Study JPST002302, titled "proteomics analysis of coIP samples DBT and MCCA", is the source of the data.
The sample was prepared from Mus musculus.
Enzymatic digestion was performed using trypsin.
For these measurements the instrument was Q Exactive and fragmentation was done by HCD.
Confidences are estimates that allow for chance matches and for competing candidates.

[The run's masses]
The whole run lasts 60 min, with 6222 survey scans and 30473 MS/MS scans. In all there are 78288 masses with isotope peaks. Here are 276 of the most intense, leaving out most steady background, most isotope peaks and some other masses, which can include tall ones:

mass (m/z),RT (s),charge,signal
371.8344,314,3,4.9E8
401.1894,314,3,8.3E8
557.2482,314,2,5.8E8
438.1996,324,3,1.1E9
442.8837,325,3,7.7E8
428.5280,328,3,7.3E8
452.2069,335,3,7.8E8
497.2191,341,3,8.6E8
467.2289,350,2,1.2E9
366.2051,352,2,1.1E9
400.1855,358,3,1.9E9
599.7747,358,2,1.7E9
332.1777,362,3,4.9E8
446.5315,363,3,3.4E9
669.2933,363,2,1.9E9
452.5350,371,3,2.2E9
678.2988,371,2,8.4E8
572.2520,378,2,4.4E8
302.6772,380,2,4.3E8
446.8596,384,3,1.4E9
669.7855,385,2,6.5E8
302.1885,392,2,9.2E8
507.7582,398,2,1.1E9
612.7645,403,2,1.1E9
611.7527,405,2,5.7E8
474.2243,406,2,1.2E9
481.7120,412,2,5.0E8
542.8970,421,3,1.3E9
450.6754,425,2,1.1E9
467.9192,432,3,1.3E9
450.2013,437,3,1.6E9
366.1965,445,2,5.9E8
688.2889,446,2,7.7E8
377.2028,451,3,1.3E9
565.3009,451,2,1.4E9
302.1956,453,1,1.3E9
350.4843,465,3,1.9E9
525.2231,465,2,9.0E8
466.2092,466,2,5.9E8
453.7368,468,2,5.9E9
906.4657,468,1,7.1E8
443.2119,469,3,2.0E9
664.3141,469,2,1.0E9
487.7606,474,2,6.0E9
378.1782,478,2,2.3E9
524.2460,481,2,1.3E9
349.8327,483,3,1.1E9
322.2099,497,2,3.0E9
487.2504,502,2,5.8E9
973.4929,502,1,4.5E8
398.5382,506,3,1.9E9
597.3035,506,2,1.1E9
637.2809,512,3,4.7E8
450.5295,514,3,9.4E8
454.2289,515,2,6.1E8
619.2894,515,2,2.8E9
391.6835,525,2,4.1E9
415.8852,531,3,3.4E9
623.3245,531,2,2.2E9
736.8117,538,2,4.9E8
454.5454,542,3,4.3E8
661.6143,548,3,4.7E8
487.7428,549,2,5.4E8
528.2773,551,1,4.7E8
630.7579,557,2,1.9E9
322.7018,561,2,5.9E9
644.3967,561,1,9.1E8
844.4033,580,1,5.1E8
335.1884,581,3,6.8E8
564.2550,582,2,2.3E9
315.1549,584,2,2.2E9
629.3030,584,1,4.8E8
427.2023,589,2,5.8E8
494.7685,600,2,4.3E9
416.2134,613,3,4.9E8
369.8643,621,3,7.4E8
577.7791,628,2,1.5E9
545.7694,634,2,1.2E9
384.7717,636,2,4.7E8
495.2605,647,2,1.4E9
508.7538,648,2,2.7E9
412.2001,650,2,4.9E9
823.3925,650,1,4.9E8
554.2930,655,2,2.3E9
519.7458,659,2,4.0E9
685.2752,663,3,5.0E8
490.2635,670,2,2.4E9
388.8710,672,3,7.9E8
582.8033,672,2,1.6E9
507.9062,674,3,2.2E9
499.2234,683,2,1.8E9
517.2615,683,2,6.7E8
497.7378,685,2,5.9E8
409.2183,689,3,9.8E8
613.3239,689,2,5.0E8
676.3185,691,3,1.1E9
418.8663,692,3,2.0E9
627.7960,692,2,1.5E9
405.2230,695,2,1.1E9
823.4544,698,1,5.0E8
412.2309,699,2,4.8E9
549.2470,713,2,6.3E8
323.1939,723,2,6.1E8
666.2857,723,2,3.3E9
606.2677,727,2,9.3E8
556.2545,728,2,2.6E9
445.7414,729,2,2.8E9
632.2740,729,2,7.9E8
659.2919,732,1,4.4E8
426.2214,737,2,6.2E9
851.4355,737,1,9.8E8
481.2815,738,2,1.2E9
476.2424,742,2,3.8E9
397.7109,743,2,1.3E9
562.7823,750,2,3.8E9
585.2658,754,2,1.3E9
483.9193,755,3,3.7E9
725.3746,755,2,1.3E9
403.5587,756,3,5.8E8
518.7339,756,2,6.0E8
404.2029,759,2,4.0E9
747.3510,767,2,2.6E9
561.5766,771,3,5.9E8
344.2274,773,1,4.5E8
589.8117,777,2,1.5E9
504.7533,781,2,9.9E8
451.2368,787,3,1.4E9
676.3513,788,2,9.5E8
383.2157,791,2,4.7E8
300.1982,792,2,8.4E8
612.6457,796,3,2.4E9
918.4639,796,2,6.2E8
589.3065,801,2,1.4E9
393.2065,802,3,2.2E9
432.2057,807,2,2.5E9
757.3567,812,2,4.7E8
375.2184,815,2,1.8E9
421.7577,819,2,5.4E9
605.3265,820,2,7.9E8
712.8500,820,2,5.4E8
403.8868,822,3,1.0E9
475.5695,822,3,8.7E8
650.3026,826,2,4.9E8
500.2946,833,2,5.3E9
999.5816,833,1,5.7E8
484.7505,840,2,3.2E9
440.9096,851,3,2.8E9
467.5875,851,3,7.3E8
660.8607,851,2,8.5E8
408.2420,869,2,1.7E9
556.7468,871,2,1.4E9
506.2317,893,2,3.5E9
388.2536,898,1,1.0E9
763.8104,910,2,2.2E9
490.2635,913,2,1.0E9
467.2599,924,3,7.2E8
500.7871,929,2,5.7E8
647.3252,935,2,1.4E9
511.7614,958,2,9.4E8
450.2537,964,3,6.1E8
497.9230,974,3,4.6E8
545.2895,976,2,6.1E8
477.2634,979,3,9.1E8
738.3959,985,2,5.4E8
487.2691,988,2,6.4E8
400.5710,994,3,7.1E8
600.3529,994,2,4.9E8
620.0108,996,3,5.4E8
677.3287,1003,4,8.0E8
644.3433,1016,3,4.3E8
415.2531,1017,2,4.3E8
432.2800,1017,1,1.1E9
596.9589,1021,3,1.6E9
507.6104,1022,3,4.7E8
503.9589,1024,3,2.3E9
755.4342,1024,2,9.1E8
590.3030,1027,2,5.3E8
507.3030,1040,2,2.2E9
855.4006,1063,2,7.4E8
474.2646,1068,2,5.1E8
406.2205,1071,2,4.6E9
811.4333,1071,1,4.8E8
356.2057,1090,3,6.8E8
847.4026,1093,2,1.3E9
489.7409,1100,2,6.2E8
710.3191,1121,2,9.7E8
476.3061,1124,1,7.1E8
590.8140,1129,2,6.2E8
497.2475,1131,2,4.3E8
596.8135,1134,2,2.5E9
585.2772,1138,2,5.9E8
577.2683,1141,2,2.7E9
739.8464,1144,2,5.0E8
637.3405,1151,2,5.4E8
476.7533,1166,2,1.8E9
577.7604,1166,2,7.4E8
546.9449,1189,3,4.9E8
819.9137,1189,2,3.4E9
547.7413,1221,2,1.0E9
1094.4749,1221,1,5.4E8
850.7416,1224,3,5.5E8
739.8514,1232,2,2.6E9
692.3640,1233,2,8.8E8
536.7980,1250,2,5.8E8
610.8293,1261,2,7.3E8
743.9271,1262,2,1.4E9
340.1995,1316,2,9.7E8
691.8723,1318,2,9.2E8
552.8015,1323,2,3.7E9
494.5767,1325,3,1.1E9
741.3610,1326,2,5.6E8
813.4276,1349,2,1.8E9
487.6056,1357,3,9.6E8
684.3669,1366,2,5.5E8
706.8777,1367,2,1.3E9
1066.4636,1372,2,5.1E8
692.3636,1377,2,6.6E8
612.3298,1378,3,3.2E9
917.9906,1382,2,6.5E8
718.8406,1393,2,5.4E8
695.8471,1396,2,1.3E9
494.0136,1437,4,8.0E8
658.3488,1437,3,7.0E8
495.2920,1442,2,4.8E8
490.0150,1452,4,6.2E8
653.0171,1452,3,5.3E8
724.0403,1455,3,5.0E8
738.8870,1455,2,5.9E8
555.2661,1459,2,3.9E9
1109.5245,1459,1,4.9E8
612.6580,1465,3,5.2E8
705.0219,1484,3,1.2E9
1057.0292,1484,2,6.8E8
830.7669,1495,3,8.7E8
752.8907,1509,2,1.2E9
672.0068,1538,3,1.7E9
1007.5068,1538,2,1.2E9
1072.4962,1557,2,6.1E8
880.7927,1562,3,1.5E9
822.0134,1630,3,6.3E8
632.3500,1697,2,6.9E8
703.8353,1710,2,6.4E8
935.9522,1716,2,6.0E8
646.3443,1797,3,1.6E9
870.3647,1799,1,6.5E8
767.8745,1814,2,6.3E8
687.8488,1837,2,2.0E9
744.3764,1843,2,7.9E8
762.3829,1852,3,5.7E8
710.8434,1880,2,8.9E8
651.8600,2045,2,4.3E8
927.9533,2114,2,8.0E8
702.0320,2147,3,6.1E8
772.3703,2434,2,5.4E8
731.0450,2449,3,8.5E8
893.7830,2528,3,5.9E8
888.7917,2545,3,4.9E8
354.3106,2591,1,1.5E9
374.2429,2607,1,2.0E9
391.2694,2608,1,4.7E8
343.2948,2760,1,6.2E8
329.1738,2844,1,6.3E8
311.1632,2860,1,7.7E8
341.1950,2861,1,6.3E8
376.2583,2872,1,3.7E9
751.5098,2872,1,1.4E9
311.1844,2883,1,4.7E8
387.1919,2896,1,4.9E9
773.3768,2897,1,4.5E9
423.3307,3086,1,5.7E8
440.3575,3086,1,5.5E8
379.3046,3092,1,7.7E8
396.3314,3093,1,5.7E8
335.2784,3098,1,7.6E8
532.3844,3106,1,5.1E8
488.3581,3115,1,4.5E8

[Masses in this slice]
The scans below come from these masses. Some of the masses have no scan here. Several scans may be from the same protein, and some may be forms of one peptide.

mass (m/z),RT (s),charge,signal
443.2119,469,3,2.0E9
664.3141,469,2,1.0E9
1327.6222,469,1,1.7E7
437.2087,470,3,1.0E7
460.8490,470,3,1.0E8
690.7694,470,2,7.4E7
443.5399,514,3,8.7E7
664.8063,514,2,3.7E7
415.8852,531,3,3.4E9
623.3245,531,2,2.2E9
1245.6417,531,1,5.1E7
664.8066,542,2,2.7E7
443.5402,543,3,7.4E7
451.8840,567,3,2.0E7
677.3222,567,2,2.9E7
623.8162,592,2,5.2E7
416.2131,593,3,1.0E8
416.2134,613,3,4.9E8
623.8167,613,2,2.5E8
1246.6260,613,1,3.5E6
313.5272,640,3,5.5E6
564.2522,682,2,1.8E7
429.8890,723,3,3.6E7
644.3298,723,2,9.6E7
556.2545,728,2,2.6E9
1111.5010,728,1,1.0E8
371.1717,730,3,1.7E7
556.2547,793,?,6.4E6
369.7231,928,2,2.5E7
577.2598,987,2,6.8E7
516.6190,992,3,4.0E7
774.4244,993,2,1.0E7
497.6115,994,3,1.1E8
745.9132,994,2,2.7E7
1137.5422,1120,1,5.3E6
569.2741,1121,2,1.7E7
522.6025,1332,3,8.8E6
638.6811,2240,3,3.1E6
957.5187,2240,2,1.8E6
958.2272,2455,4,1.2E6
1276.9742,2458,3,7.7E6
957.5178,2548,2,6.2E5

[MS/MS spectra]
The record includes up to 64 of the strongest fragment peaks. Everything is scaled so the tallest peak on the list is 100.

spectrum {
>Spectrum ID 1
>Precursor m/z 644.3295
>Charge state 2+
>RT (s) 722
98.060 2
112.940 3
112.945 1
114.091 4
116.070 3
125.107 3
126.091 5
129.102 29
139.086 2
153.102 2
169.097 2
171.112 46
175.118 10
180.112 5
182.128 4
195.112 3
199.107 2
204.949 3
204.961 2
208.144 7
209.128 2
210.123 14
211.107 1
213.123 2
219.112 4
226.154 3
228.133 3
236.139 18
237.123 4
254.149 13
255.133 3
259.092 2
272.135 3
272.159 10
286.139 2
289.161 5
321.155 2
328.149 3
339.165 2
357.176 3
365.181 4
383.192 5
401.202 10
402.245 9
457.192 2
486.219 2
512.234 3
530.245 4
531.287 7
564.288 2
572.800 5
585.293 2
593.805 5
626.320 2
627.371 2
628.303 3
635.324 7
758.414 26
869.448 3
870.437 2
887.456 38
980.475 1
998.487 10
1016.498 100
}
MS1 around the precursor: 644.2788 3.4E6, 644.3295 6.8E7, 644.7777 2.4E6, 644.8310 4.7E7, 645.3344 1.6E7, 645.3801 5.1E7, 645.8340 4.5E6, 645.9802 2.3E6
First choice: (ac)-TKEEINELNR (0.90)
Fragment matches: 116.070 (a1), 175.118 (y1), 228.133 (int. IN), 254.149 (b2-H2O), 255.133 (b2-NH3), 259.092 (int. EE), 272.135 (y2-NH3), 272.159 (b2), 289.161 (y2), 339.165 (int. EIN-H2O), 357.176 (int. EIN), 383.192 (b3-H2O), 401.202 (b3), 402.245 (y3), 486.219 (int. EEIN), 512.234 (b4-H2O), 530.245 (b4), 531.287 (y4), 564.288 (y9-NH3++), 572.800 (y9++), 628.303 (y5-NH3), 635.324 (prec-H2O++), 758.414 (y6), 869.448 (y7-H2O), 870.437 (y7-NH3), 887.456 (y7), 998.487 (y8-H2O), 1016.498 (y8)

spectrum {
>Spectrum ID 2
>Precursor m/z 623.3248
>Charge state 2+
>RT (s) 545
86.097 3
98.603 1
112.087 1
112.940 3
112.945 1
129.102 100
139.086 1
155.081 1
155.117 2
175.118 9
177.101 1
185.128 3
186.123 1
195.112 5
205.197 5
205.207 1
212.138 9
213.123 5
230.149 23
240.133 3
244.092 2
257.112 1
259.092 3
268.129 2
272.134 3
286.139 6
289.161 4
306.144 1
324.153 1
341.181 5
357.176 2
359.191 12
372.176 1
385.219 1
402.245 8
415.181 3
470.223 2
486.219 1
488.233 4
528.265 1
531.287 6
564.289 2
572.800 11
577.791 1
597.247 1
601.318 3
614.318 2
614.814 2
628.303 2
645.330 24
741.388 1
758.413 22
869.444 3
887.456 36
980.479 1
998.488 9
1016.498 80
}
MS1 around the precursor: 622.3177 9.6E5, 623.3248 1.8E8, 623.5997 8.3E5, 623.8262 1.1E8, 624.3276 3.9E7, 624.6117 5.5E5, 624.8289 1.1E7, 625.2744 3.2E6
Compared with scan 1, this peptide measures about 42.01 Da lighter. The peaks in common include that scan's y1, y2, y3, y4, y6, y7, y8 and y9++. Moved by the same mass: scan 1's b2 to 230.149, b3 to 359.191, b4 to 488.233.
First choice: TKEEINELNR (0.99)
Fragment matches: 86.097 (Imm-L/I), 112.087 (Imm-R-NH3), 175.118 (y1), 212.138 (b2-H2O), 213.123 (b2-NH3), 230.149 (b2), 244.092 (int. NE), 259.092 (int. EE), 272.134 (y2-NH3), 289.161 (y2), 341.181 (b3-H2O), 357.176 (int. EIN), 359.191 (b3), 372.176 (int. EEI), 385.219 (y3-NH3), 402.245 (y3), 470.223 (b4-H2O), 486.219 (int. EEIN), 488.233 (b4), 531.287 (y4), 564.289 (y9-NH3++), 572.800 (y9++), 601.318 (b5), 614.318 (prec-H2O++), 614.814 (prec-NH3++), 628.303 (y5-NH3), 645.330 (y5), 741.388 (y6-NH3), 758.413 (y6), 869.444 (y7-H2O), 887.456 (y7), 998.488 (y8-H2O), 1016.498 (y8)

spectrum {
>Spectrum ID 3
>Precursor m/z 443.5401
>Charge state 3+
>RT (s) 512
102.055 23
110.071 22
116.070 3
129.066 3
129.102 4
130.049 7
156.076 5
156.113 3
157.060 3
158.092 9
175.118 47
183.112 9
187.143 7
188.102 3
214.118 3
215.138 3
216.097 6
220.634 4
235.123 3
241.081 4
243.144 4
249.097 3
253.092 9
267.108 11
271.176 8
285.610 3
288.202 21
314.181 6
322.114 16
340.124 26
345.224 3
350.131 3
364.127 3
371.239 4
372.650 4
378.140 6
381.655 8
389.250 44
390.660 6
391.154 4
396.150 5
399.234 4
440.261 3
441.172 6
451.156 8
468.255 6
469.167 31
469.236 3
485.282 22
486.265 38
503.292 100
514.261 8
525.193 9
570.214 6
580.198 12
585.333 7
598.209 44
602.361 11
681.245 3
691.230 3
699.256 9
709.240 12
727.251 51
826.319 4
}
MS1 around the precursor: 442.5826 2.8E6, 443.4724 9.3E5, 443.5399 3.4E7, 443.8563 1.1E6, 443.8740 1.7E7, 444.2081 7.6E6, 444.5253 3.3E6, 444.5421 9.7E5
First choice: SN(deam)HEEEVNTLR (0.98)
Fragment matches: 102.055 (Imm-E), 110.071 (Imm-H), 158.092 (y1-NH3), 175.118 (y1), 187.143 (int. TL-CO), 188.102 (int. NT-CO), 214.118 (int. VN), 215.138 (int. TL), 216.097 (int. NT), 243.144 (y4-H2O++), 249.097 (int. HE-H2O), 253.092 (int. N(deam)H), 267.108 (int. HE), 271.176 (y2-NH3), 288.202 (y2), 322.114 (b3-H2O), 340.124 (b3), 364.127 (b6++), 371.239 (y3-H2O), 378.140 (int. HEE-H2O), 389.250 (y3), 396.150 (int. HEE), 441.172 (a4), 451.156 (b4-H2O), 469.167 (b4), 485.282 (y4-H2O), 486.265 (y4-NH3), 503.292 (y4), 525.193 (int. HEEE), 570.214 (a5), 580.198 (b5-H2O), 585.333 (y5-NH3), 598.209 (b5), 602.361 (y5), 699.256 (a6), 709.240 (b6-H2O), 727.251 (b6), 826.319 (b7)

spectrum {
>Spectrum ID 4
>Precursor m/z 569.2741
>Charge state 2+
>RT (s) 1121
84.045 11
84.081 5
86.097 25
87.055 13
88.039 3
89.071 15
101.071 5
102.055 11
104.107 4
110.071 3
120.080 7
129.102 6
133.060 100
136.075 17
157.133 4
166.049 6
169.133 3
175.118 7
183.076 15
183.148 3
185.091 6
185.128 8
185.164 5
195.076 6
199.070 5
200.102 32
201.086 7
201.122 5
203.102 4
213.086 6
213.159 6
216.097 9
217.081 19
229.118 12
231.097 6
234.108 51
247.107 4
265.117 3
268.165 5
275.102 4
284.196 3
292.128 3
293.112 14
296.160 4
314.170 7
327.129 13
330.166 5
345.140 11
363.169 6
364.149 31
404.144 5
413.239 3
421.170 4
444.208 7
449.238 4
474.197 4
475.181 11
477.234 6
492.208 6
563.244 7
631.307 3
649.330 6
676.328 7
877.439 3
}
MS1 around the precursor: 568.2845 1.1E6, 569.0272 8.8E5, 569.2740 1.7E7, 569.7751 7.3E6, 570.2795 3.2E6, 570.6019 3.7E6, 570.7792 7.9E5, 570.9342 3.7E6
First choice: AQYEALVETN (0.99)
Fragment matches: 84.045 (Imm-E-H2O), 86.097 (Imm-L/I), 87.055 (Imm-N), 101.071 (Imm-Q), 102.055 (Imm-E), 133.060 (y1), 136.075 (Imm-Y), 157.133 (int. AL-CO), 183.076 (b2-NH3), 185.128 (int. AL), 185.164 (int. LV-CO), 200.102 (b2), 201.086 (int. EA), 201.122 (int. VE-CO), 203.102 (int. ET-CO), 213.086 (int. ET-H2O), 213.159 (int. LV), 216.097 (y2-H2O), 217.081 (y2-NH3), 229.118 (int. VE), 231.097 (int. ET), 234.108 (y2), 265.117 (int. YE-CO), 275.102 (int. YE-H2O), 284.196 (int. ALV), 292.128 (int. QY), 293.112 (int. YE), 296.160 (int. EAL-H2O), 314.170 (int. EAL), 330.166 (int. VET), 345.140 (y3-H2O), 363.169 (b3), 364.149 (int. YEA), 413.239 (int. EALV), 421.170 (int. QYE), 444.208 (y4-H2O), 474.197 (b4-H2O), 475.181 (b4-NH3), 477.234 (int. YEAL), 492.208 (b4), 563.244 (b5), 676.328 (b6)

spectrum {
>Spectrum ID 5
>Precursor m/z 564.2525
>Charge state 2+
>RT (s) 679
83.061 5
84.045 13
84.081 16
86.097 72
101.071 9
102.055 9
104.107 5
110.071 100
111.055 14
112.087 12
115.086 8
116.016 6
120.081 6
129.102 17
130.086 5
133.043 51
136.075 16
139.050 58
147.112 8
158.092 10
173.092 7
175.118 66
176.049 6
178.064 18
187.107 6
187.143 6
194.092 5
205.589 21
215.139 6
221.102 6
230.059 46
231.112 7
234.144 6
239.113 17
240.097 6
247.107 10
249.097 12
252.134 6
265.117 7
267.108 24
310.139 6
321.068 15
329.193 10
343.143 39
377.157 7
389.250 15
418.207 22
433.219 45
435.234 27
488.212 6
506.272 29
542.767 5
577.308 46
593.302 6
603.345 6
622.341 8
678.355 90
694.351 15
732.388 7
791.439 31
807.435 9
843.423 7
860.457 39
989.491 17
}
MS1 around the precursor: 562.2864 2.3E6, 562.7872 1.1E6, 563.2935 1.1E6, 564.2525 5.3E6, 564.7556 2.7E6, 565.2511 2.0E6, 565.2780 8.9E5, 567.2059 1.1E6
First choice: none found

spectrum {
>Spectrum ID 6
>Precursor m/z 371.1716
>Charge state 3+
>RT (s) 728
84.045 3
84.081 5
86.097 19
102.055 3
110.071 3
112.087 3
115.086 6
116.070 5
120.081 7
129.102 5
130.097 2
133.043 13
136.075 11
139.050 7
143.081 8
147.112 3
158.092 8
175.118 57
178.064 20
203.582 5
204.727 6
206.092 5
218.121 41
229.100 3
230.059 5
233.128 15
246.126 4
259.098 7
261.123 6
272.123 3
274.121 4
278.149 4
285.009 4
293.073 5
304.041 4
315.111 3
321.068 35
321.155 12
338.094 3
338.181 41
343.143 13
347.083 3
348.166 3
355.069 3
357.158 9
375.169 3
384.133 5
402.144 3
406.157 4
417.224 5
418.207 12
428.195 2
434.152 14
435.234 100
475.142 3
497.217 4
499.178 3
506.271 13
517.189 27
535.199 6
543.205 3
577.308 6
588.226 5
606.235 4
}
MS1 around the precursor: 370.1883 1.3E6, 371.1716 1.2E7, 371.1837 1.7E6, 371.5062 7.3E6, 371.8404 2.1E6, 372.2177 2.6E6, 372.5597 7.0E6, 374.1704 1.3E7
First choice: C(cam)C(cam)ITAAPYR (0.99)
Fragment matches: 86.097 (Imm-L/I), 112.087 (Imm-R-NH3), 115.086 (int. AA-CO), 133.043 (a1), 136.075 (Imm-Y), 143.081 (int. AA), 158.092 (y1-NH3), 175.118 (y1), 218.121 (y3++), 233.128 (int. PY-CO), 246.126 (int. C(cam)I-CO), 261.123 (int. PY), 274.121 (int. C(cam)I), 293.073 (a2), 321.068 (b2), 321.155 (y2-NH3), 338.181 (y2), 357.158 (int. C(cam)IT-H2O), 375.169 (int. C(cam)IT), 406.157 (a3), 417.224 (y3-H2O), 418.207 (y3-NH3), 434.152 (b3), 435.234 (y3), 506.271 (y4), 517.189 (b4-H2O), 535.199 (b4), 577.308 (y5), 588.226 (b5-H2O), 606.235 (b5)

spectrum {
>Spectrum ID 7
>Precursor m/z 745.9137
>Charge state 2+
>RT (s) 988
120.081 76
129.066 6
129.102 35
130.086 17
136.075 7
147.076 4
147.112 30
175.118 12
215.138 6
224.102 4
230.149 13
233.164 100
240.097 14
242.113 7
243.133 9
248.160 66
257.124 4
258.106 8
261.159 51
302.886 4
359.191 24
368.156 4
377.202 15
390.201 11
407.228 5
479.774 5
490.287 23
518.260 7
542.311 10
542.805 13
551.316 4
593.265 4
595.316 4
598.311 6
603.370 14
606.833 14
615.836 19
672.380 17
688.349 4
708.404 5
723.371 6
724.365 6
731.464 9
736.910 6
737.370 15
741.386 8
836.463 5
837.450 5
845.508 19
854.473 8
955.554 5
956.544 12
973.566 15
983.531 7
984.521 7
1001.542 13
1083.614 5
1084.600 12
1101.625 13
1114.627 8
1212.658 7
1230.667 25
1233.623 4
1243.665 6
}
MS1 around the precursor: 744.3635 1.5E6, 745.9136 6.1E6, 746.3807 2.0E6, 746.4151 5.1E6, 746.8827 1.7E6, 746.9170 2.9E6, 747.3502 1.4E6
First choice: FLEQQNKLLETK (0.99)
Fragment matches: 120.081 (Imm-F), 129.102 (y1-H2O), 130.086 (y1-NH3), 147.112 (y1), 215.138 (int. LE-CO), 230.149 (y2-H2O), 233.164 (a2), 240.097 (int. EQ-H2O), 243.133 (int. LE), 248.160 (y2), 257.124 (int. QQ), 258.106 (int. EQ), 261.159 (b2), 359.191 (y3-H2O), 377.202 (y3), 390.201 (b3), 490.287 (y4), 518.260 (b4), 542.311 (y9-H2O++), 542.805 (y9-NH3++), 551.316 (y9++), 603.370 (y5), 606.833 (y10-H2O++), 615.836 (y10++), 672.380 (y11++), 731.464 (y6), 736.910 (prec-H2O++), 845.508 (y7), 955.554 (y8-H2O), 956.544 (y8-NH3), 973.566 (y8), 983.531 (b8-H2O), 984.521 (b8-NH3), 1001.542 (b8), 1083.614 (y9-H2O), 1084.600 (y9-NH3), 1101.625 (y9), 1114.627 (b9), 1212.658 (y10-H2O), 1230.667 (y10), 1243.665 (b10)

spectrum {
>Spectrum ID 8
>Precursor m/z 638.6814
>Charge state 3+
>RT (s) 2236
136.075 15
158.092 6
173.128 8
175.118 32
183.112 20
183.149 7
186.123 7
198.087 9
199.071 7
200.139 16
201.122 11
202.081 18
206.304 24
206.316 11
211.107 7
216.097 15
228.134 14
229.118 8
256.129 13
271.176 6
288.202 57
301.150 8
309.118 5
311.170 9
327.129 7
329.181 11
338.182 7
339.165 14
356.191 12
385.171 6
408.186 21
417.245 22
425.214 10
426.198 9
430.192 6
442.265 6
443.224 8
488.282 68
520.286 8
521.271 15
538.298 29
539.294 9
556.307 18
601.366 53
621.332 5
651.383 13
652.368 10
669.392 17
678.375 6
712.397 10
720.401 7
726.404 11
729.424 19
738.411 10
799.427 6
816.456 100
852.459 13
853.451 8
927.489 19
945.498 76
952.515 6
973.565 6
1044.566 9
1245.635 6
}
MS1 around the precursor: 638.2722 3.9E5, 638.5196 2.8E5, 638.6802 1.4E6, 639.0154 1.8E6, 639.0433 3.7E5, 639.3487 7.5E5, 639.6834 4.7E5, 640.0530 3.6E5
First choice: QVQSLISNVESQLAEIR (0.99)
Fragment matches: 158.092 (y1-NH3), 173.128 (int. SL-CO), 175.118 (y1), 183.112 (int. SL-H2O), 198.087 (int. QS-H2O), 200.139 (a2), 201.122 (int. SL), 202.081 (int. SN), 211.107 (b2-NH3), 216.097 (int. QS), 228.134 (b2), 229.118 (int. VE), 271.176 (y2-NH3), 288.202 (y2), 301.150 (int. SNV), 311.170 (int. QSL-H2O), 329.181 (int. QSL), 338.182 (b3-H2O), 339.165 (b3-NH3), 356.191 (b3), 417.245 (y3), 425.214 (b4-H2O), 426.198 (b4-NH3), 430.192 (int. SNVE), 442.265 (int. QSLI), 443.224 (b4), 488.282 (y4), 520.286 (y14+++), 538.298 (b5-H2O), 556.307 (b5), 601.366 (y5), 651.383 (b6-H2O), 652.368 (b6-NH3), 669.392 (b6), 712.397 (y6-NH3), 729.424 (y6), 738.411 (b7-H2O), 799.427 (y7-NH3), 816.456 (y7), 852.459 (b8-H2O), 927.489 (y8-H2O), 945.498 (y8), 952.515 (b9-NH3), 1044.566 (y9), 1245.635 (y11)

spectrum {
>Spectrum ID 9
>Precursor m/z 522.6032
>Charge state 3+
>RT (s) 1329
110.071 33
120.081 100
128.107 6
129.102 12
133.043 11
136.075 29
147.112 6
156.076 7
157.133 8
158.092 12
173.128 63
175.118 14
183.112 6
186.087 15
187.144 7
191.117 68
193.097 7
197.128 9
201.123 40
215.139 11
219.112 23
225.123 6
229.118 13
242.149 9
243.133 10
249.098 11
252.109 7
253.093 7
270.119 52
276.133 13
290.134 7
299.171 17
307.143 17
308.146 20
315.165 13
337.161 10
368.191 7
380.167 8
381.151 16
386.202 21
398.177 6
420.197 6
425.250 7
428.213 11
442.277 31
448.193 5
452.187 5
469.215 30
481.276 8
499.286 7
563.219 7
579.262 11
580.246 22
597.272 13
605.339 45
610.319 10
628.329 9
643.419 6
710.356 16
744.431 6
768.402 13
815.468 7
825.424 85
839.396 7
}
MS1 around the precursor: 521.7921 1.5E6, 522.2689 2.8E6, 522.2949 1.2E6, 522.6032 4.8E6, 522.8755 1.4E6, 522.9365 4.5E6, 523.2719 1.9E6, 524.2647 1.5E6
First choice: TVNALEVELQAQHN (0.99)
Fragment matches: 110.071 (Imm-H), 173.128 (a2), 183.112 (b2-H2O), 201.123 (b2), 252.109 (y2-H2O), 253.093 (y2-NH3), 270.119 (y2), 299.171 (int. NAL), 315.165 (b3), 337.161 (int. AQH), 368.191 (b4-H2O), 380.167 (y3-H2O), 381.151 (y3-NH3), 386.202 (b4), 398.177 (y3), 428.213 (int. NALE), 452.187 (y4-NH3), 469.215 (y4), 481.276 (b5-H2O), 499.286 (b5), 580.246 (y5-NH3), 597.272 (y5), 610.319 (b6-H2O), 628.329 (b6), 710.356 (y6), 839.396 (y7)

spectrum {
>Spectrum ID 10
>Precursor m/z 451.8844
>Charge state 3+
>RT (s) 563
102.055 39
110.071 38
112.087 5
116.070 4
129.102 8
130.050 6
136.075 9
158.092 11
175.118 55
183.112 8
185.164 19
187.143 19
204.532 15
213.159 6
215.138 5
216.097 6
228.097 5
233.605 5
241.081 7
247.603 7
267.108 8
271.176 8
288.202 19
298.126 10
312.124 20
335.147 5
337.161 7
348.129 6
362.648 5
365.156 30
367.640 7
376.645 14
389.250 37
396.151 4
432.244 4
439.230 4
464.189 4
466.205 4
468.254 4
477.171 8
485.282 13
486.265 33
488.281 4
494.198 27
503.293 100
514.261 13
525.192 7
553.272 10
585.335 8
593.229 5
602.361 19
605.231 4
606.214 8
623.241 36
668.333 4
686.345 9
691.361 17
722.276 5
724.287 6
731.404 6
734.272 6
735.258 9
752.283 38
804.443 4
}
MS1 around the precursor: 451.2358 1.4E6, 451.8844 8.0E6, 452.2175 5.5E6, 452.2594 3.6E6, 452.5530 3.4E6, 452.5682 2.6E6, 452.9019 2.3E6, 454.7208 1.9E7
Relative to scan 3, the neutral mass is about 25.03 Da heavier. Shared peaks include that scan's y1, y2, y3, y4 and y5. Moved by the same mass, divided by the ion's charge: scan 3's b3 to 365.156, b4 to 494.198, b5 to 623.241, b6 to 752.283, b6++ to 376.645.
First choice: (+26)-SNHEEEVNTLR (0.90)
Fragment matches: 102.055 (Imm-E), 110.071 (Imm-H), 112.087 (Imm-R-NH3), 158.092 (y1-NH3), 175.118 (y1), 187.143 (int. TL-CO), 215.138 (int. TL), 216.097 (int. NT), 228.097 (b2), 247.603 (b4++), 267.108 (int. HE), 271.176 (y2-NH3), 288.202 (y2), 312.124 (b5++), 337.161 (a3), 348.129 (b3-NH3), 365.156 (b3), 367.640 (b6-H2O++), 376.645 (b6++), 389.250 (y3), 396.151 (int. HEE), 466.205 (a4), 477.171 (b4-NH3), 485.282 (y4-H2O), 486.265 (y4-NH3), 494.198 (b4), 503.293 (y4), 525.192 (int. HEEE), 585.335 (y5-NH3), 602.361 (y5), 605.231 (b5-H2O), 606.214 (b5-NH3), 623.241 (b5), 724.287 (a6), 731.404 (y6), 734.272 (b6-H2O), 735.258 (b6-NH3), 752.283 (b6)

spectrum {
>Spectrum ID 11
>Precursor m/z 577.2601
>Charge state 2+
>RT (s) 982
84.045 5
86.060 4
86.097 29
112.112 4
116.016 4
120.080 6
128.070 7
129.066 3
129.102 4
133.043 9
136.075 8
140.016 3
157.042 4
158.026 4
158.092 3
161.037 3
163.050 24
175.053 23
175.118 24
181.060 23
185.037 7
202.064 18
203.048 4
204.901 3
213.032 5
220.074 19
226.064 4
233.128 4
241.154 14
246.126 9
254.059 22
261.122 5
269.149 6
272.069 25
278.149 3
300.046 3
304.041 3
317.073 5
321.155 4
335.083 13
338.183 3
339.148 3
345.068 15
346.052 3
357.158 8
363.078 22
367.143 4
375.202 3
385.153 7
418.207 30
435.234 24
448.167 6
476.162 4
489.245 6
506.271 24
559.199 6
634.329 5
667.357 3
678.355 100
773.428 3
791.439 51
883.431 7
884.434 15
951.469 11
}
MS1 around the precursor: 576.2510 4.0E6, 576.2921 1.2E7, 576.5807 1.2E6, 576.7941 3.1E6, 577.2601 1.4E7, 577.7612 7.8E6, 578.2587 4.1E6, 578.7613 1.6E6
Relative to scan 6, this peptide measures about 42.01 Da heavier. Shared peaks include scan 6's y1, y2, y3 and y4. Moved by the same mass: that scan's b2 to 363.078, b3 to 476.162.
First choice: (ac)-C(cam)C(cam)ITAAPYR (0.90)
Fragment matches: 86.097 (Imm-L/I), 133.043 (Imm-C(cam)), 136.075 (Imm-Y), 158.092 (y1-NH3), 175.053 (a1), 175.118 (y1), 203.048 (b1), 233.128 (int. PY-CO), 261.122 (int. PY), 321.155 (y2-NH3), 335.083 (a2), 338.183 (y2), 345.068 (b2-H2O), 363.078 (b2), 418.207 (y3-NH3), 435.234 (y3), 448.167 (a3), 476.162 (b3), 489.245 (y4-NH3), 506.271 (y4), 559.199 (b4-H2O), 678.355 (y6), 773.428 (y7-H2O), 791.439 (y7), 951.469 (y8)

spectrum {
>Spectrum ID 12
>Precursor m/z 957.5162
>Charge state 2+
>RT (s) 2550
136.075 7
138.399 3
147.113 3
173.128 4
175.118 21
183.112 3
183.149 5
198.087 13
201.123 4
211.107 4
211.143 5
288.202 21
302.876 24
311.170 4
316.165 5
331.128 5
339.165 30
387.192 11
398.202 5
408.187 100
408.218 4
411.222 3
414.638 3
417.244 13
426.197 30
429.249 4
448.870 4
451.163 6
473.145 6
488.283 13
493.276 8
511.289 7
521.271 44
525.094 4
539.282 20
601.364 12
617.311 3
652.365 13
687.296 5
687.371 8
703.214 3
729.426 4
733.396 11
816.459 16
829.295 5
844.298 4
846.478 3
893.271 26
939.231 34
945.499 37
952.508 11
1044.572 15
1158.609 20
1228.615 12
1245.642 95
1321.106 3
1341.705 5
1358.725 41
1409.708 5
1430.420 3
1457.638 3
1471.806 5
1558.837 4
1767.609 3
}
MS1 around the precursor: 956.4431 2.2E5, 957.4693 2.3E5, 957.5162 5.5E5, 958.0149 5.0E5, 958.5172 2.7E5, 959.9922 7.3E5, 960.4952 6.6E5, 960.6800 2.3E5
Same neutral mass as scan 8, in a different charge state, but 5 min later. Recurring here: scan 8's y3, y4, y5, y6, y7, y8, y9 and y11.
First choice: QVQSLISNVESQLAEIR (0.99)
Fragment matches: 173.128 (int. SL-CO), 175.118 (y1), 183.112 (int. SL-H2O), 201.123 (int. SL), 211.107 (b2-NH3), 288.202 (y2), 339.165 (b3-NH3), 417.244 (y3), 426.197 (b4-NH3), 488.283 (y4), 539.282 (b5-NH3), 601.364 (y5), 652.365 (b6-NH3), 729.426 (y6), 816.459 (y7), 945.499 (y8), 952.508 (b9-NH3), 1044.572 (y9), 1158.609 (y10), 1228.615 (y11-NH3), 1245.642 (y11), 1341.705 (y12-NH3), 1358.725 (y12), 1409.708 (b13-NH3), 1471.806 (y13), 1558.837 (y14)

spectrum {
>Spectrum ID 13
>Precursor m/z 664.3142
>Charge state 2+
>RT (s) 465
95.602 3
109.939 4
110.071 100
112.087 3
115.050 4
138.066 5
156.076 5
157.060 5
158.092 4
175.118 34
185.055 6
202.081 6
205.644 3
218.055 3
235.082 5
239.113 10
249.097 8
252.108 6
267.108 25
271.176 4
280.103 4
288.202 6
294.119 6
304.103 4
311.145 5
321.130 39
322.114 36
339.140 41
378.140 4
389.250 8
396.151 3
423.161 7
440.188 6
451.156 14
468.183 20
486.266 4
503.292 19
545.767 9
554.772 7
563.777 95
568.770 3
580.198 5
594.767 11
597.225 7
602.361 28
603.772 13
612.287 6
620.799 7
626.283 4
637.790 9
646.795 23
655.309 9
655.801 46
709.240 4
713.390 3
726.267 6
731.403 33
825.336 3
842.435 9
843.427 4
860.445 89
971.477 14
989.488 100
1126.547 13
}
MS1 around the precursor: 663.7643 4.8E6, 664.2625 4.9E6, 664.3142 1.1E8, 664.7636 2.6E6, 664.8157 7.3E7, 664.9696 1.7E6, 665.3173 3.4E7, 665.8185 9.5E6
Relative to scan 3, this peptide measures about 0.98 Da lighter. The peaks in common include scan 3's y1, y2, y3, y4 and y5. Shifted by that mass: that scan's b3 to 339.140, b4 to 468.183, b5 to 597.225, b6 to 726.267, b7 to 825.336.
First choice: SNHEEEVNTLR (0.99)
Fragment matches: 110.071 (Imm-H), 112.087 (Imm-R-NH3), 158.092 (y1-NH3), 175.118 (y1), 185.055 (b2-NH3), 202.081 (b2), 239.113 (int. HE-CO), 249.097 (int. HE-H2O), 252.108 (int. NH), 267.108 (int. HE), 271.176 (y2-NH3), 288.202 (y2), 311.145 (a3), 321.130 (b3-H2O), 322.114 (b3-NH3), 339.140 (b3), 378.140 (int. HEE-H2O), 389.250 (y3), 396.151 (int. HEE), 440.188 (a4), 451.156 (b4-NH3), 468.183 (b4), 486.266 (y4-NH3), 503.292 (y4), 554.772 (y9-H2O++), 563.777 (y9++), 580.198 (b5-NH3), 597.225 (b5), 602.361 (y5), 612.287 (y10-NH3++), 620.799 (y10++), 655.309 (prec-H2O++), 655.801 (prec-NH3++), 709.240 (b6-NH3), 713.390 (y6-H2O), 726.267 (b6), 731.403 (y6), 825.336 (b7), 842.435 (y7-H2O), 860.445 (y7), 971.477 (y8-H2O), 989.488 (y8), 1126.547 (y9)

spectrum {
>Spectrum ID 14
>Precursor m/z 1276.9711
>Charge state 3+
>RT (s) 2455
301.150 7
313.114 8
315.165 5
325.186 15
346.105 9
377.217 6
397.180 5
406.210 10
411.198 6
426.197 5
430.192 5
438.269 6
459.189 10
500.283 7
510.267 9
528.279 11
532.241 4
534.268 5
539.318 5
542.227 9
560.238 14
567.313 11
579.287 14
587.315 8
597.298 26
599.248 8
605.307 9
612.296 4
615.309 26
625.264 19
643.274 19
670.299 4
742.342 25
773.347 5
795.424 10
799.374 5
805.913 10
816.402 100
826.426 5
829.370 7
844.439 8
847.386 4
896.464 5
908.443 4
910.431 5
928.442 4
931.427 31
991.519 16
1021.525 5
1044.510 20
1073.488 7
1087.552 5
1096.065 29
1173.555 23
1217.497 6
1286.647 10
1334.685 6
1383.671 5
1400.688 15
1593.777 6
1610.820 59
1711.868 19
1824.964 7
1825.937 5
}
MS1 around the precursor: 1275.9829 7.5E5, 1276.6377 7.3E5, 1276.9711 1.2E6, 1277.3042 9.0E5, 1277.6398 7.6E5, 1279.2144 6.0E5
First choice: SGGVGGLSPSC(cam)ITTVSVN(deam)ESLLTPLNLEIDPNAQC(cam)VK picked at isotope +1 (0.75) or SGGVGGLSPSC(cam)ITTVSVNESLLTPLNLEIDPNAQC(cam)VK picked at isotope +2 (0.15)
Fragment matches for the first candidate: 301.150 (b4), 315.165 (int. GGLS), 325.186 (int. PLN), 397.180 (b6-H2O), 406.210 (y3), 411.198 (int. PNAQ), 438.269 (int. PLNL), 500.283 (a7), 510.267 (b7-H2O), 528.279 (b7), 534.268 (y4), 567.313 (int. PLNLE), 587.315 (a8), 597.298 (b8-H2O), 605.307 (y5), 615.309 (b8), 670.299 (int. PNAQC(cam)V), 799.374 (y7-NH3), 805.913 (y14++), 816.402 (y7), 931.427 (y8), 1044.510 (y9), 1173.555 (b13), 1286.647 (y11), 1383.671 (y12-NH3), 1400.688 (y12), 1593.777 (y14-NH3), 1610.820 (y14), 1711.868 (y15), 1824.964 (y16)

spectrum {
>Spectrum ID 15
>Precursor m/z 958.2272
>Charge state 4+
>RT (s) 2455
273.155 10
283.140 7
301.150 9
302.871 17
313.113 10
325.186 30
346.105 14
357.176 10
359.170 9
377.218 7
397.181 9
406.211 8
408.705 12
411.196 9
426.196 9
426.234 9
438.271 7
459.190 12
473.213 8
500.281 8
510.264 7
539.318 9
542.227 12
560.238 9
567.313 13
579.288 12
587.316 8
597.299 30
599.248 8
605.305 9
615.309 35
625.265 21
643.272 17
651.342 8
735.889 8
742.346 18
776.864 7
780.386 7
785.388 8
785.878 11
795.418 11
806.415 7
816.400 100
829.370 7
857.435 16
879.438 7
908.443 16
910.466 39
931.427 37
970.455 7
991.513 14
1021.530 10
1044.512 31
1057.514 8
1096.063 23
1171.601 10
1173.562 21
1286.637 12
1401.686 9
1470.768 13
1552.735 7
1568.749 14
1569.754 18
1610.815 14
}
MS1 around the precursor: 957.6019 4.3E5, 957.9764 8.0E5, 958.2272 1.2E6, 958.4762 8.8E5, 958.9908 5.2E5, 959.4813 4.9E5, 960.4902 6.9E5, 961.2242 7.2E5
First choice: SGGVGGLSPSC(cam)ITTVSVN(deam)ESLLTPLNLEIDPNAQC(cam)VK picked at isotope +2 (0.50) or SGGVGGLSPSC(cam)ITTVSVNESLLTPLN(deam)LEIDPNAQC(cam)VK picked at isotope +2 (0.25) or SGGVGGLSPSC(cam)ITTVSVNESLLTPLNLEIDPNAQC(cam)VK picked at isotope +3 (0.15)
Fragment matches for the first candidate: 273.155 (a4), 283.140 (b4-H2O), 301.150 (b4), 325.186 (int. PLN), 357.176 (int. NLE), 397.181 (b6-H2O), 406.211 (y3), 408.705 (y7++), 411.196 (int. PNAQ), 426.234 (int. TPLN), 438.271 (int. PLNL), 510.264 (b7-H2O), 567.313 (int. PLNLE), 587.316 (a8), 597.299 (b8-H2O), 605.305 (y5), 615.309 (b8), 816.400 (y7), 931.427 (y8), 1044.512 (y9), 1173.562 (b13), 1286.637 (y11), 1610.815 (y14)

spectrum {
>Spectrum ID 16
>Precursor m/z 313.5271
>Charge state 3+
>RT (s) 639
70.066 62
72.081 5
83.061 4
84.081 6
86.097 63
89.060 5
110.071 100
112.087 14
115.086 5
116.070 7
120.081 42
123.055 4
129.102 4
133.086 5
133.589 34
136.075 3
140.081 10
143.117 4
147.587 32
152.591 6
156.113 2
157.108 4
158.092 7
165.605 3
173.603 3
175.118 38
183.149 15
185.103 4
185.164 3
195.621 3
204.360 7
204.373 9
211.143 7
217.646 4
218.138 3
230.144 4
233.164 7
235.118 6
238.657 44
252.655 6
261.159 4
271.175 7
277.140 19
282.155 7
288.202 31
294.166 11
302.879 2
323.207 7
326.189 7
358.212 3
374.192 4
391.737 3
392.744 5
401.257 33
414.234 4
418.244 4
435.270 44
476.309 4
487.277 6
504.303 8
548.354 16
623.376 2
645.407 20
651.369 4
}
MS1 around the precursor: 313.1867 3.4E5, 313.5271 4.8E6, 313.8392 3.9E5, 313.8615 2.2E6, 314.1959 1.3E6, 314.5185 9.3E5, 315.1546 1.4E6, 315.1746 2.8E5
First choice: HRPIFLR (0.50) or HRIPFLR (0.25)
Fragment matches for the first candidate: 70.066 (Imm-P), 86.097 (Imm-L/I), 110.071 (Imm-H), 112.087 (Imm-R-NH3), 120.081 (Imm-F), 147.587 (b2++), 157.108 (y1-H2O), 158.092 (y1-NH3), 175.118 (y1), 183.149 (int. PI-CO), 211.143 (int. PI), 218.138 (y3++), 233.164 (int. IF-CO), 252.655 (b4++), 261.159 (int. IF), 271.175 (y2-NH3), 277.140 (b2-NH3), 288.202 (y2), 294.166 (b2), 323.207 (y5++), 326.189 (b5++), 358.212 (int. PIF), 374.192 (b3-NH3), 392.744 (y6-NH3++), 401.257 (y6++), 418.244 (y3-NH3), 435.270 (y3), 476.309 (a4), 487.277 (b4-NH3), 504.303 (b4), 548.354 (y4), 623.376 (a5), 645.407 (y5), 651.369 (b5)

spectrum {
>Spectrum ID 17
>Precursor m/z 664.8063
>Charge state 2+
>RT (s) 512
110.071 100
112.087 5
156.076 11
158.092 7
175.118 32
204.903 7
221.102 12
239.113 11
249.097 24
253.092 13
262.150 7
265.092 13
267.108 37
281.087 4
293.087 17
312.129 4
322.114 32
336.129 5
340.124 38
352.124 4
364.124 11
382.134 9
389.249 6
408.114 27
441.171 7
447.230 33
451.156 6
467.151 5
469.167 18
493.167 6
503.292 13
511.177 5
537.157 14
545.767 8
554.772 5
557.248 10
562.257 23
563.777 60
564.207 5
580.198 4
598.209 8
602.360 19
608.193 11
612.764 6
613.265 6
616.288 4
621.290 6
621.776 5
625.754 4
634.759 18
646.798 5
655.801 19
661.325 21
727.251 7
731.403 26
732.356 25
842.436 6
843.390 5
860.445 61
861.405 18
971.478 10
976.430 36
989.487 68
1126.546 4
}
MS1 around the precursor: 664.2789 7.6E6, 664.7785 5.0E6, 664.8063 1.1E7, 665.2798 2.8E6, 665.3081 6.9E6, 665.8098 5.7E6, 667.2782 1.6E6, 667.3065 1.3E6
The same neutral mass as scan 3, at another charge and at about the same time. Recurring here: that scan's b3, b4, b5, b6, y1, y3, y4 and y5.
First choice: SN(deam)HEEEVNTLR (0.99)
Fragment matches: 110.071 (Imm-H), 112.087 (Imm-R-NH3), 158.092 (y1-NH3), 175.118 (y1), 239.113 (int. HE-CO), 249.097 (int. HE-H2O), 253.092 (int. N(deam)H), 267.108 (int. HE), 312.129 (a3), 322.114 (b3-H2O), 340.124 (b3), 364.124 (int. N(deam)HE-H2O), 382.134 (int. N(deam)HE), 389.249 (y3), 441.171 (a4), 451.156 (b4-H2O), 469.167 (b4), 503.292 (y4), 511.177 (int. N(deam)HEE), 554.772 (y9-H2O++), 563.777 (y9++), 580.198 (b5-H2O), 598.209 (b5), 602.360 (y5), 621.290 (y10++), 655.801 (prec-H2O++), 727.251 (b6), 731.403 (y6), 842.436 (y7-H2O), 860.445 (y7), 971.478 (y8-H2O), 989.487 (y8), 1126.546 (y9)

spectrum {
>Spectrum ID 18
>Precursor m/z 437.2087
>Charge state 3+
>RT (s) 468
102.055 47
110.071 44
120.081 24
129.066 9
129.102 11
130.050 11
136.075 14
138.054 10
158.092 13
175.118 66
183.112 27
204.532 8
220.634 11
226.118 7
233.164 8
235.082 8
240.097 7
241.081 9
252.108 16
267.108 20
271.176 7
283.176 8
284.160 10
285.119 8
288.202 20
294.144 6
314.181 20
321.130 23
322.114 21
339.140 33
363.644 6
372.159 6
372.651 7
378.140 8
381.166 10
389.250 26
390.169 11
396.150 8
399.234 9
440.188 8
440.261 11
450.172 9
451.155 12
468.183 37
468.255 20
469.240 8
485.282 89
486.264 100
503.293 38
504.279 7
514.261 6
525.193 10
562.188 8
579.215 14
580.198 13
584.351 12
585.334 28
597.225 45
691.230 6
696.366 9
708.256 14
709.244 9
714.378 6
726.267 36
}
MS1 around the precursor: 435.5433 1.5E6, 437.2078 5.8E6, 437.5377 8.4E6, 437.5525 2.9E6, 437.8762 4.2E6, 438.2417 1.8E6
First choice: no reliable match

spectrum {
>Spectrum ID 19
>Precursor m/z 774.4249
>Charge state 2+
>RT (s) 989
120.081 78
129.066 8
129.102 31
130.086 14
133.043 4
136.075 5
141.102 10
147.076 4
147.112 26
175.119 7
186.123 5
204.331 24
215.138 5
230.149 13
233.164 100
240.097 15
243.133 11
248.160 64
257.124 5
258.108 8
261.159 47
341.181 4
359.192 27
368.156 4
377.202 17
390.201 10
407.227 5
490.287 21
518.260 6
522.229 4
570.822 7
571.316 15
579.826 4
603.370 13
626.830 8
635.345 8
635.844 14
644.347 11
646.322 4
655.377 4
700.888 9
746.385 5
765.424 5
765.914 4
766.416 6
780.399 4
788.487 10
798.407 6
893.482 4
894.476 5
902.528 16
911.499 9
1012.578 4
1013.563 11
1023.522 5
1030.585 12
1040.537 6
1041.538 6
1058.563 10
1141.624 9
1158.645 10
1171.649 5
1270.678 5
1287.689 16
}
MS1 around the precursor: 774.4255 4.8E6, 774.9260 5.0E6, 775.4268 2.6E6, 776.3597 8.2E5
Against scan 7, this peptide measures about 57.02 Da heavier. The peaks in common include that scan's b2, b3, b4, y1, y2, y3, y4 and y5. Moved by the same mass: that scan's b8 to 1058.563, b9 to 1171.649, y6 to 788.487, y7 to 902.528, y8 to 1030.585.
First choice: FLEQQNK(cam)LLETK (0.90)
Fragment matches: 120.081 (Imm-F), 129.102 (y1-H2O), 130.086 (y1-NH3), 147.112 (y1), 215.138 (int. LE-CO), 230.149 (y2-H2O), 233.164 (a2), 240.097 (int. EQ-H2O), 243.133 (int. LE), 248.160 (y2), 257.124 (int. QQ), 258.108 (int. EQ), 261.159 (b2), 359.192 (y3-H2O), 377.202 (y3), 390.201 (b3), 490.287 (y4), 518.260 (b4), 570.822 (y9-H2O++), 571.316 (y9-NH3++), 579.826 (y9++), 603.370 (y5), 635.345 (y10-H2O++), 644.347 (y10++), 646.322 (b5), 700.888 (y11++), 765.424 (prec-H2O++), 765.914 (prec-NH3++), 766.416 (prec-NH3++ M+1), 788.487 (y6), 902.528 (y7), 1012.578 (y8-H2O), 1013.563 (y8-NH3), 1030.585 (y8), 1041.538 (b8-NH3), 1058.563 (b8), 1141.624 (y9-NH3), 1158.645 (y9), 1171.649 (b9), 1287.689 (y10)

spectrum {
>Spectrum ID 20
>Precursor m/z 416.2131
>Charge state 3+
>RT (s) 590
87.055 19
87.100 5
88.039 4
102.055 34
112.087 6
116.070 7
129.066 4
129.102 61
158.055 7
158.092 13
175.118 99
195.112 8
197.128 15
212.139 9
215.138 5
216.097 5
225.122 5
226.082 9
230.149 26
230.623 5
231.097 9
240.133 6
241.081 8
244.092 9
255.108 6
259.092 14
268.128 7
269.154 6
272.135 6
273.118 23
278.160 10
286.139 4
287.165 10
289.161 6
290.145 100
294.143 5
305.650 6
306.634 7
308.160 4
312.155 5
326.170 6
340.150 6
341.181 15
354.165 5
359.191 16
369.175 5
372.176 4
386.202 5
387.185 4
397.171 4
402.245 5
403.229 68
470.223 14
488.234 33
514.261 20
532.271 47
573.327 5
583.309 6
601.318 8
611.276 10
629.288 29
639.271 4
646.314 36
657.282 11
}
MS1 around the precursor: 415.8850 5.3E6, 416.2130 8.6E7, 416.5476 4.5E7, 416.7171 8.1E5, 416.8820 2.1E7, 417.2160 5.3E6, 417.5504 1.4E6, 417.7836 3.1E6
Relative to scan 2, this peptide measures about 0.98 Da heavier. Recurring here: that scan's b2, b3, b4, b5 and y1. Shifted by that mass: that scan's y2 to 290.145, y3 to 403.229, y4 to 532.271, y5 to 646.314.
First choice: TKEEINELN(deam)R (0.98)
Fragment matches: 87.055 (Imm-N), 102.055 (Imm-E), 112.087 (Imm-R-NH3), 158.092 (y1-NH3), 175.118 (y1), 212.139 (b2-H2O), 216.097 (int. NE-CO), 226.082 (int. NE-H2O), 230.149 (b2), 231.097 (int. EE-CO), 241.081 (int. EE-H2O), 244.092 (int. NE), 259.092 (int. EE), 272.135 (y2-H2O), 273.118 (y2-NH3), 290.145 (y2), 341.181 (b3-H2O), 354.165 (int. EEI-H2O), 359.191 (b3), 369.175 (int. KEE-H2O), 372.176 (int. EEI), 386.202 (y3-NH3), 387.185 (int. KEE), 403.229 (y3), 470.223 (b4-H2O), 488.234 (b4), 514.261 (y4-H2O), 532.271 (y4), 573.327 (a5), 583.309 (b5-H2O), 601.318 (b5), 629.288 (y5-NH3), 646.314 (y5)

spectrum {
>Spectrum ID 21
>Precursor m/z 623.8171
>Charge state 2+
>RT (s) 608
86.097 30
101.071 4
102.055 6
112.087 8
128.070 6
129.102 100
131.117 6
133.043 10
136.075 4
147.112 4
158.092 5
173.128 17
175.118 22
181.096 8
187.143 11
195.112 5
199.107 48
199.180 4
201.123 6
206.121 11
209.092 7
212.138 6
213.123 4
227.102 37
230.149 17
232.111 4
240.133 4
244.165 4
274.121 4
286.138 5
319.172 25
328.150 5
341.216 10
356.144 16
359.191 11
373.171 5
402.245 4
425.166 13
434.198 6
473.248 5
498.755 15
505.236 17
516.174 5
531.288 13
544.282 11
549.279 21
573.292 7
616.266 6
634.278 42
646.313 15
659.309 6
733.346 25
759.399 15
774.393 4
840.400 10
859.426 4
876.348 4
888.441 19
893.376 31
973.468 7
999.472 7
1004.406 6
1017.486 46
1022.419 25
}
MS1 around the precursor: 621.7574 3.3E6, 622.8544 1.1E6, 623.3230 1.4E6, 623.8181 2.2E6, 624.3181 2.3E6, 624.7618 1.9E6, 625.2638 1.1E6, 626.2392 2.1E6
The same neutral mass as scan 20, in a different charge state and at about the same time. A modification may sit on another residue here, which would move the fragments between the two sites. Recurring here: scan 20's b2, b3, y1 and y5.
First choice: TKEEIN(deam)ELNR (0.99)
Fragment matches: 86.097 (Imm-L/I), 102.055 (Imm-E), 112.087 (Imm-R-NH3), 158.092 (y1-NH3), 175.118 (y1), 212.138 (b2-H2O), 213.123 (b2-NH3), 230.149 (b2), 359.191 (b3), 402.245 (y3), 531.288 (y4), 573.292 (y9++), 646.313 (y5), 759.399 (y6), 888.441 (y7), 999.472 (y8-H2O), 1017.486 (y8)

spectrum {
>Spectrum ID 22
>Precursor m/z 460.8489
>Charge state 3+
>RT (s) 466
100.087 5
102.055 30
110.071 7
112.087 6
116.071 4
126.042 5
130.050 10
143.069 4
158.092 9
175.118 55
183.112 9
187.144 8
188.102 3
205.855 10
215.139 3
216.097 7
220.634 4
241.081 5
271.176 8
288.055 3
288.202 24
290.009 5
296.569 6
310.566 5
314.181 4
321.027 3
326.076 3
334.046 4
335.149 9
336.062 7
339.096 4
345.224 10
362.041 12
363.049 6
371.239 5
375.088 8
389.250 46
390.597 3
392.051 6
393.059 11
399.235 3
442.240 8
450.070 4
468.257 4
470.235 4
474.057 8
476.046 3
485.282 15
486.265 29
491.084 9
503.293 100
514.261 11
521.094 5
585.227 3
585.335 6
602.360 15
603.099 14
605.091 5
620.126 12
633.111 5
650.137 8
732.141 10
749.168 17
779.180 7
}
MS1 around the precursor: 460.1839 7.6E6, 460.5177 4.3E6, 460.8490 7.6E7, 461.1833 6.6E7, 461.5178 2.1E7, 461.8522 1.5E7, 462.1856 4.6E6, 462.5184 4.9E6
Compared with scan 13, the neutral mass is about 52.91 Da heavier. The peaks in common include that scan's y1, y2, y3, y4 and y5. Moved by the same mass: that scan's b4 to 521.094, b5 to 650.137, b6 to 779.180.
First choice: SNHEEEVNTLR with an iron(III) ion in place of three protons (+52.911 Da); the site is not settled (0.90)
Fragment matches: 102.055 (Imm-E), 110.071 (Imm-H), 112.087 (Imm-R-NH3), 158.092 (y1-NH3), 175.118 (y1), 187.144 (int. TL-CO), 188.102 (int. NT-CO), 215.139 (int. TL), 216.097 (int. NT), 271.176 (y2-NH3), 288.202 (y2), 371.239 (y3-H2O), 389.250 (y3), 485.282 (y4-H2O), 486.265 (y4-NH3), 503.293 (y4), 521.094 (b4), 585.335 (y5-NH3), 602.360 (y5), 633.111 (b5-NH3), 650.137 (b5), 779.180 (b6)

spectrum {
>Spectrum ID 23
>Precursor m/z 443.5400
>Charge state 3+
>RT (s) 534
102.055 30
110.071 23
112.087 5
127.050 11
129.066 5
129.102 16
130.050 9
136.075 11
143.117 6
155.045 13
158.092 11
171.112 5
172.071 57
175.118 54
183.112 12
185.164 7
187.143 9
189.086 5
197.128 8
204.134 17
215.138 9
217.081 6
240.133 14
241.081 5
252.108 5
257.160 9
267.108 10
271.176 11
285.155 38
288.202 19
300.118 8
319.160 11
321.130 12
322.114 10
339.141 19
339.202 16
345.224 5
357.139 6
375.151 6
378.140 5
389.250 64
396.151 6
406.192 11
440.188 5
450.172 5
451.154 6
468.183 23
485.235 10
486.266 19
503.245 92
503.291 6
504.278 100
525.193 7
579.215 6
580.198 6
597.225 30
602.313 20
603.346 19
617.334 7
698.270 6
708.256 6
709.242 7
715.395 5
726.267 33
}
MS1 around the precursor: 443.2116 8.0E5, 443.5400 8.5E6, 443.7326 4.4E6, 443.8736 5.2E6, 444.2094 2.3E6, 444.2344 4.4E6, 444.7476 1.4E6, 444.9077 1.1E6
Same precursor as scan 3 and at about the same time. A modification may sit on another residue here, which would move the fragments between the two sites. The peaks in common include scan 3's y1, y2 and y3.
First choice: SNHEEEVN(deam)TLR (0.99)
Fragment matches: 102.055 (Imm-E), 110.071 (Imm-H), 112.087 (Imm-R-NH3), 158.092 (y1-NH3), 175.118 (y1), 187.143 (int. TL-CO), 189.086 (int. N(deam)T-CO), 197.128 (int. TL-H2O), 215.138 (int. TL), 217.081 (int. N(deam)T), 252.108 (int. NH), 267.108 (int. HE), 271.176 (y2-NH3), 288.202 (y2), 321.130 (b3-H2O), 322.114 (b3-NH3), 339.141 (b3), 378.140 (int. HEE-H2O), 389.250 (y3), 396.151 (int. HEE), 440.188 (a4), 450.172 (b4-H2O), 451.154 (b4-NH3), 468.183 (b4), 486.266 (y4-H2O), 504.278 (y4), 525.193 (int. HEEE), 579.215 (b5-H2O), 580.198 (b5-NH3), 597.225 (b5), 603.346 (y5), 698.270 (a6), 708.256 (b6-H2O), 709.242 (b6-NH3), 726.267 (b6)

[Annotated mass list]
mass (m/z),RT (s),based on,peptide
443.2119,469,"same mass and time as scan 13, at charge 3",SNHEEEVNTLR
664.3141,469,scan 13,SNHEEEVNTLR
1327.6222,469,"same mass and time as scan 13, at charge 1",SNHEEEVNTLR
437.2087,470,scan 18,unlabelled
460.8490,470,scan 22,SNHEEEVNTLR with an iron(III) ion in place of three protons (+52.911 Da) (unlocalised)
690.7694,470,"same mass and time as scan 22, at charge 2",SNHEEEVNTLR with an iron(III) ion in place of three protons (+52.911 Da) (unlocalised)
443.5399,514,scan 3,SN(deam)HEEEVNTLR
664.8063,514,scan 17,SN(deam)HEEEVNTLR
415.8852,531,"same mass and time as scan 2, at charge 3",TKEEINELNR
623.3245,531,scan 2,TKEEINELNR
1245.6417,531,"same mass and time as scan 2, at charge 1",TKEEINELNR
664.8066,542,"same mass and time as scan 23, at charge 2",SNHEEEVN(deam)TLR
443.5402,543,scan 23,SNHEEEVN(deam)TLR
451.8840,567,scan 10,(+26)-SNHEEEVNTLR
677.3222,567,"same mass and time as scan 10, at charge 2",(+26)-SNHEEEVNTLR
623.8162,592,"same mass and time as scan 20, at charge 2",TKEEINELN(deam)R
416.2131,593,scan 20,TKEEINELN(deam)R
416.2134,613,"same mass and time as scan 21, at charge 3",TKEEIN(deam)ELNR
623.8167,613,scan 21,TKEEIN(deam)ELNR
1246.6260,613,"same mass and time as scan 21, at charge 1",TKEEIN(deam)ELNR
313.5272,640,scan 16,HRPIFLR (uncertain)
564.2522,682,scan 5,unlabelled
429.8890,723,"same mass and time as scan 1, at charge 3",(ac)-TKEEINELNR
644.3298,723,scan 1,(ac)-TKEEINELNR
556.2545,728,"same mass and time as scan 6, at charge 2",C(cam)C(cam)ITAAPYR
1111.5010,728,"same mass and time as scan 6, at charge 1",C(cam)C(cam)ITAAPYR
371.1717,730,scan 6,C(cam)C(cam)ITAAPYR
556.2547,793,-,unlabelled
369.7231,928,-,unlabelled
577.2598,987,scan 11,(ac)-C(cam)C(cam)ITAAPYR
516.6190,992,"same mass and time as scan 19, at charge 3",FLEQQNK(cam)LLETK
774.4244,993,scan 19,FLEQQNK(cam)LLETK
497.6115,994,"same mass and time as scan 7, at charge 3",FLEQQNKLLETK
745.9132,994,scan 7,FLEQQNKLLETK
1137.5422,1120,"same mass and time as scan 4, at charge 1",AQYEALVETN
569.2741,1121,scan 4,AQYEALVETN
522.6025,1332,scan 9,TVNALEVELQAQHN
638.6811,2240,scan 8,QVQSLISNVESQLAEIR
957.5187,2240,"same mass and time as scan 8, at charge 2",QVQSLISNVESQLAEIR
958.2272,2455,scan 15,SGGVGGLSPSC(cam)ITTVSVN(deam)ESLLTPLNLEIDPNAQC(cam)VK picked at isotope +2 (uncertain)
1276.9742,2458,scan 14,SGGVGGLSPSC(cam)ITTVSVN(deam)ESLLTPLNLEIDPNAQC(cam)VK picked at isotope +1 (uncertain)
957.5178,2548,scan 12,QVQSLISNVESQLAEIR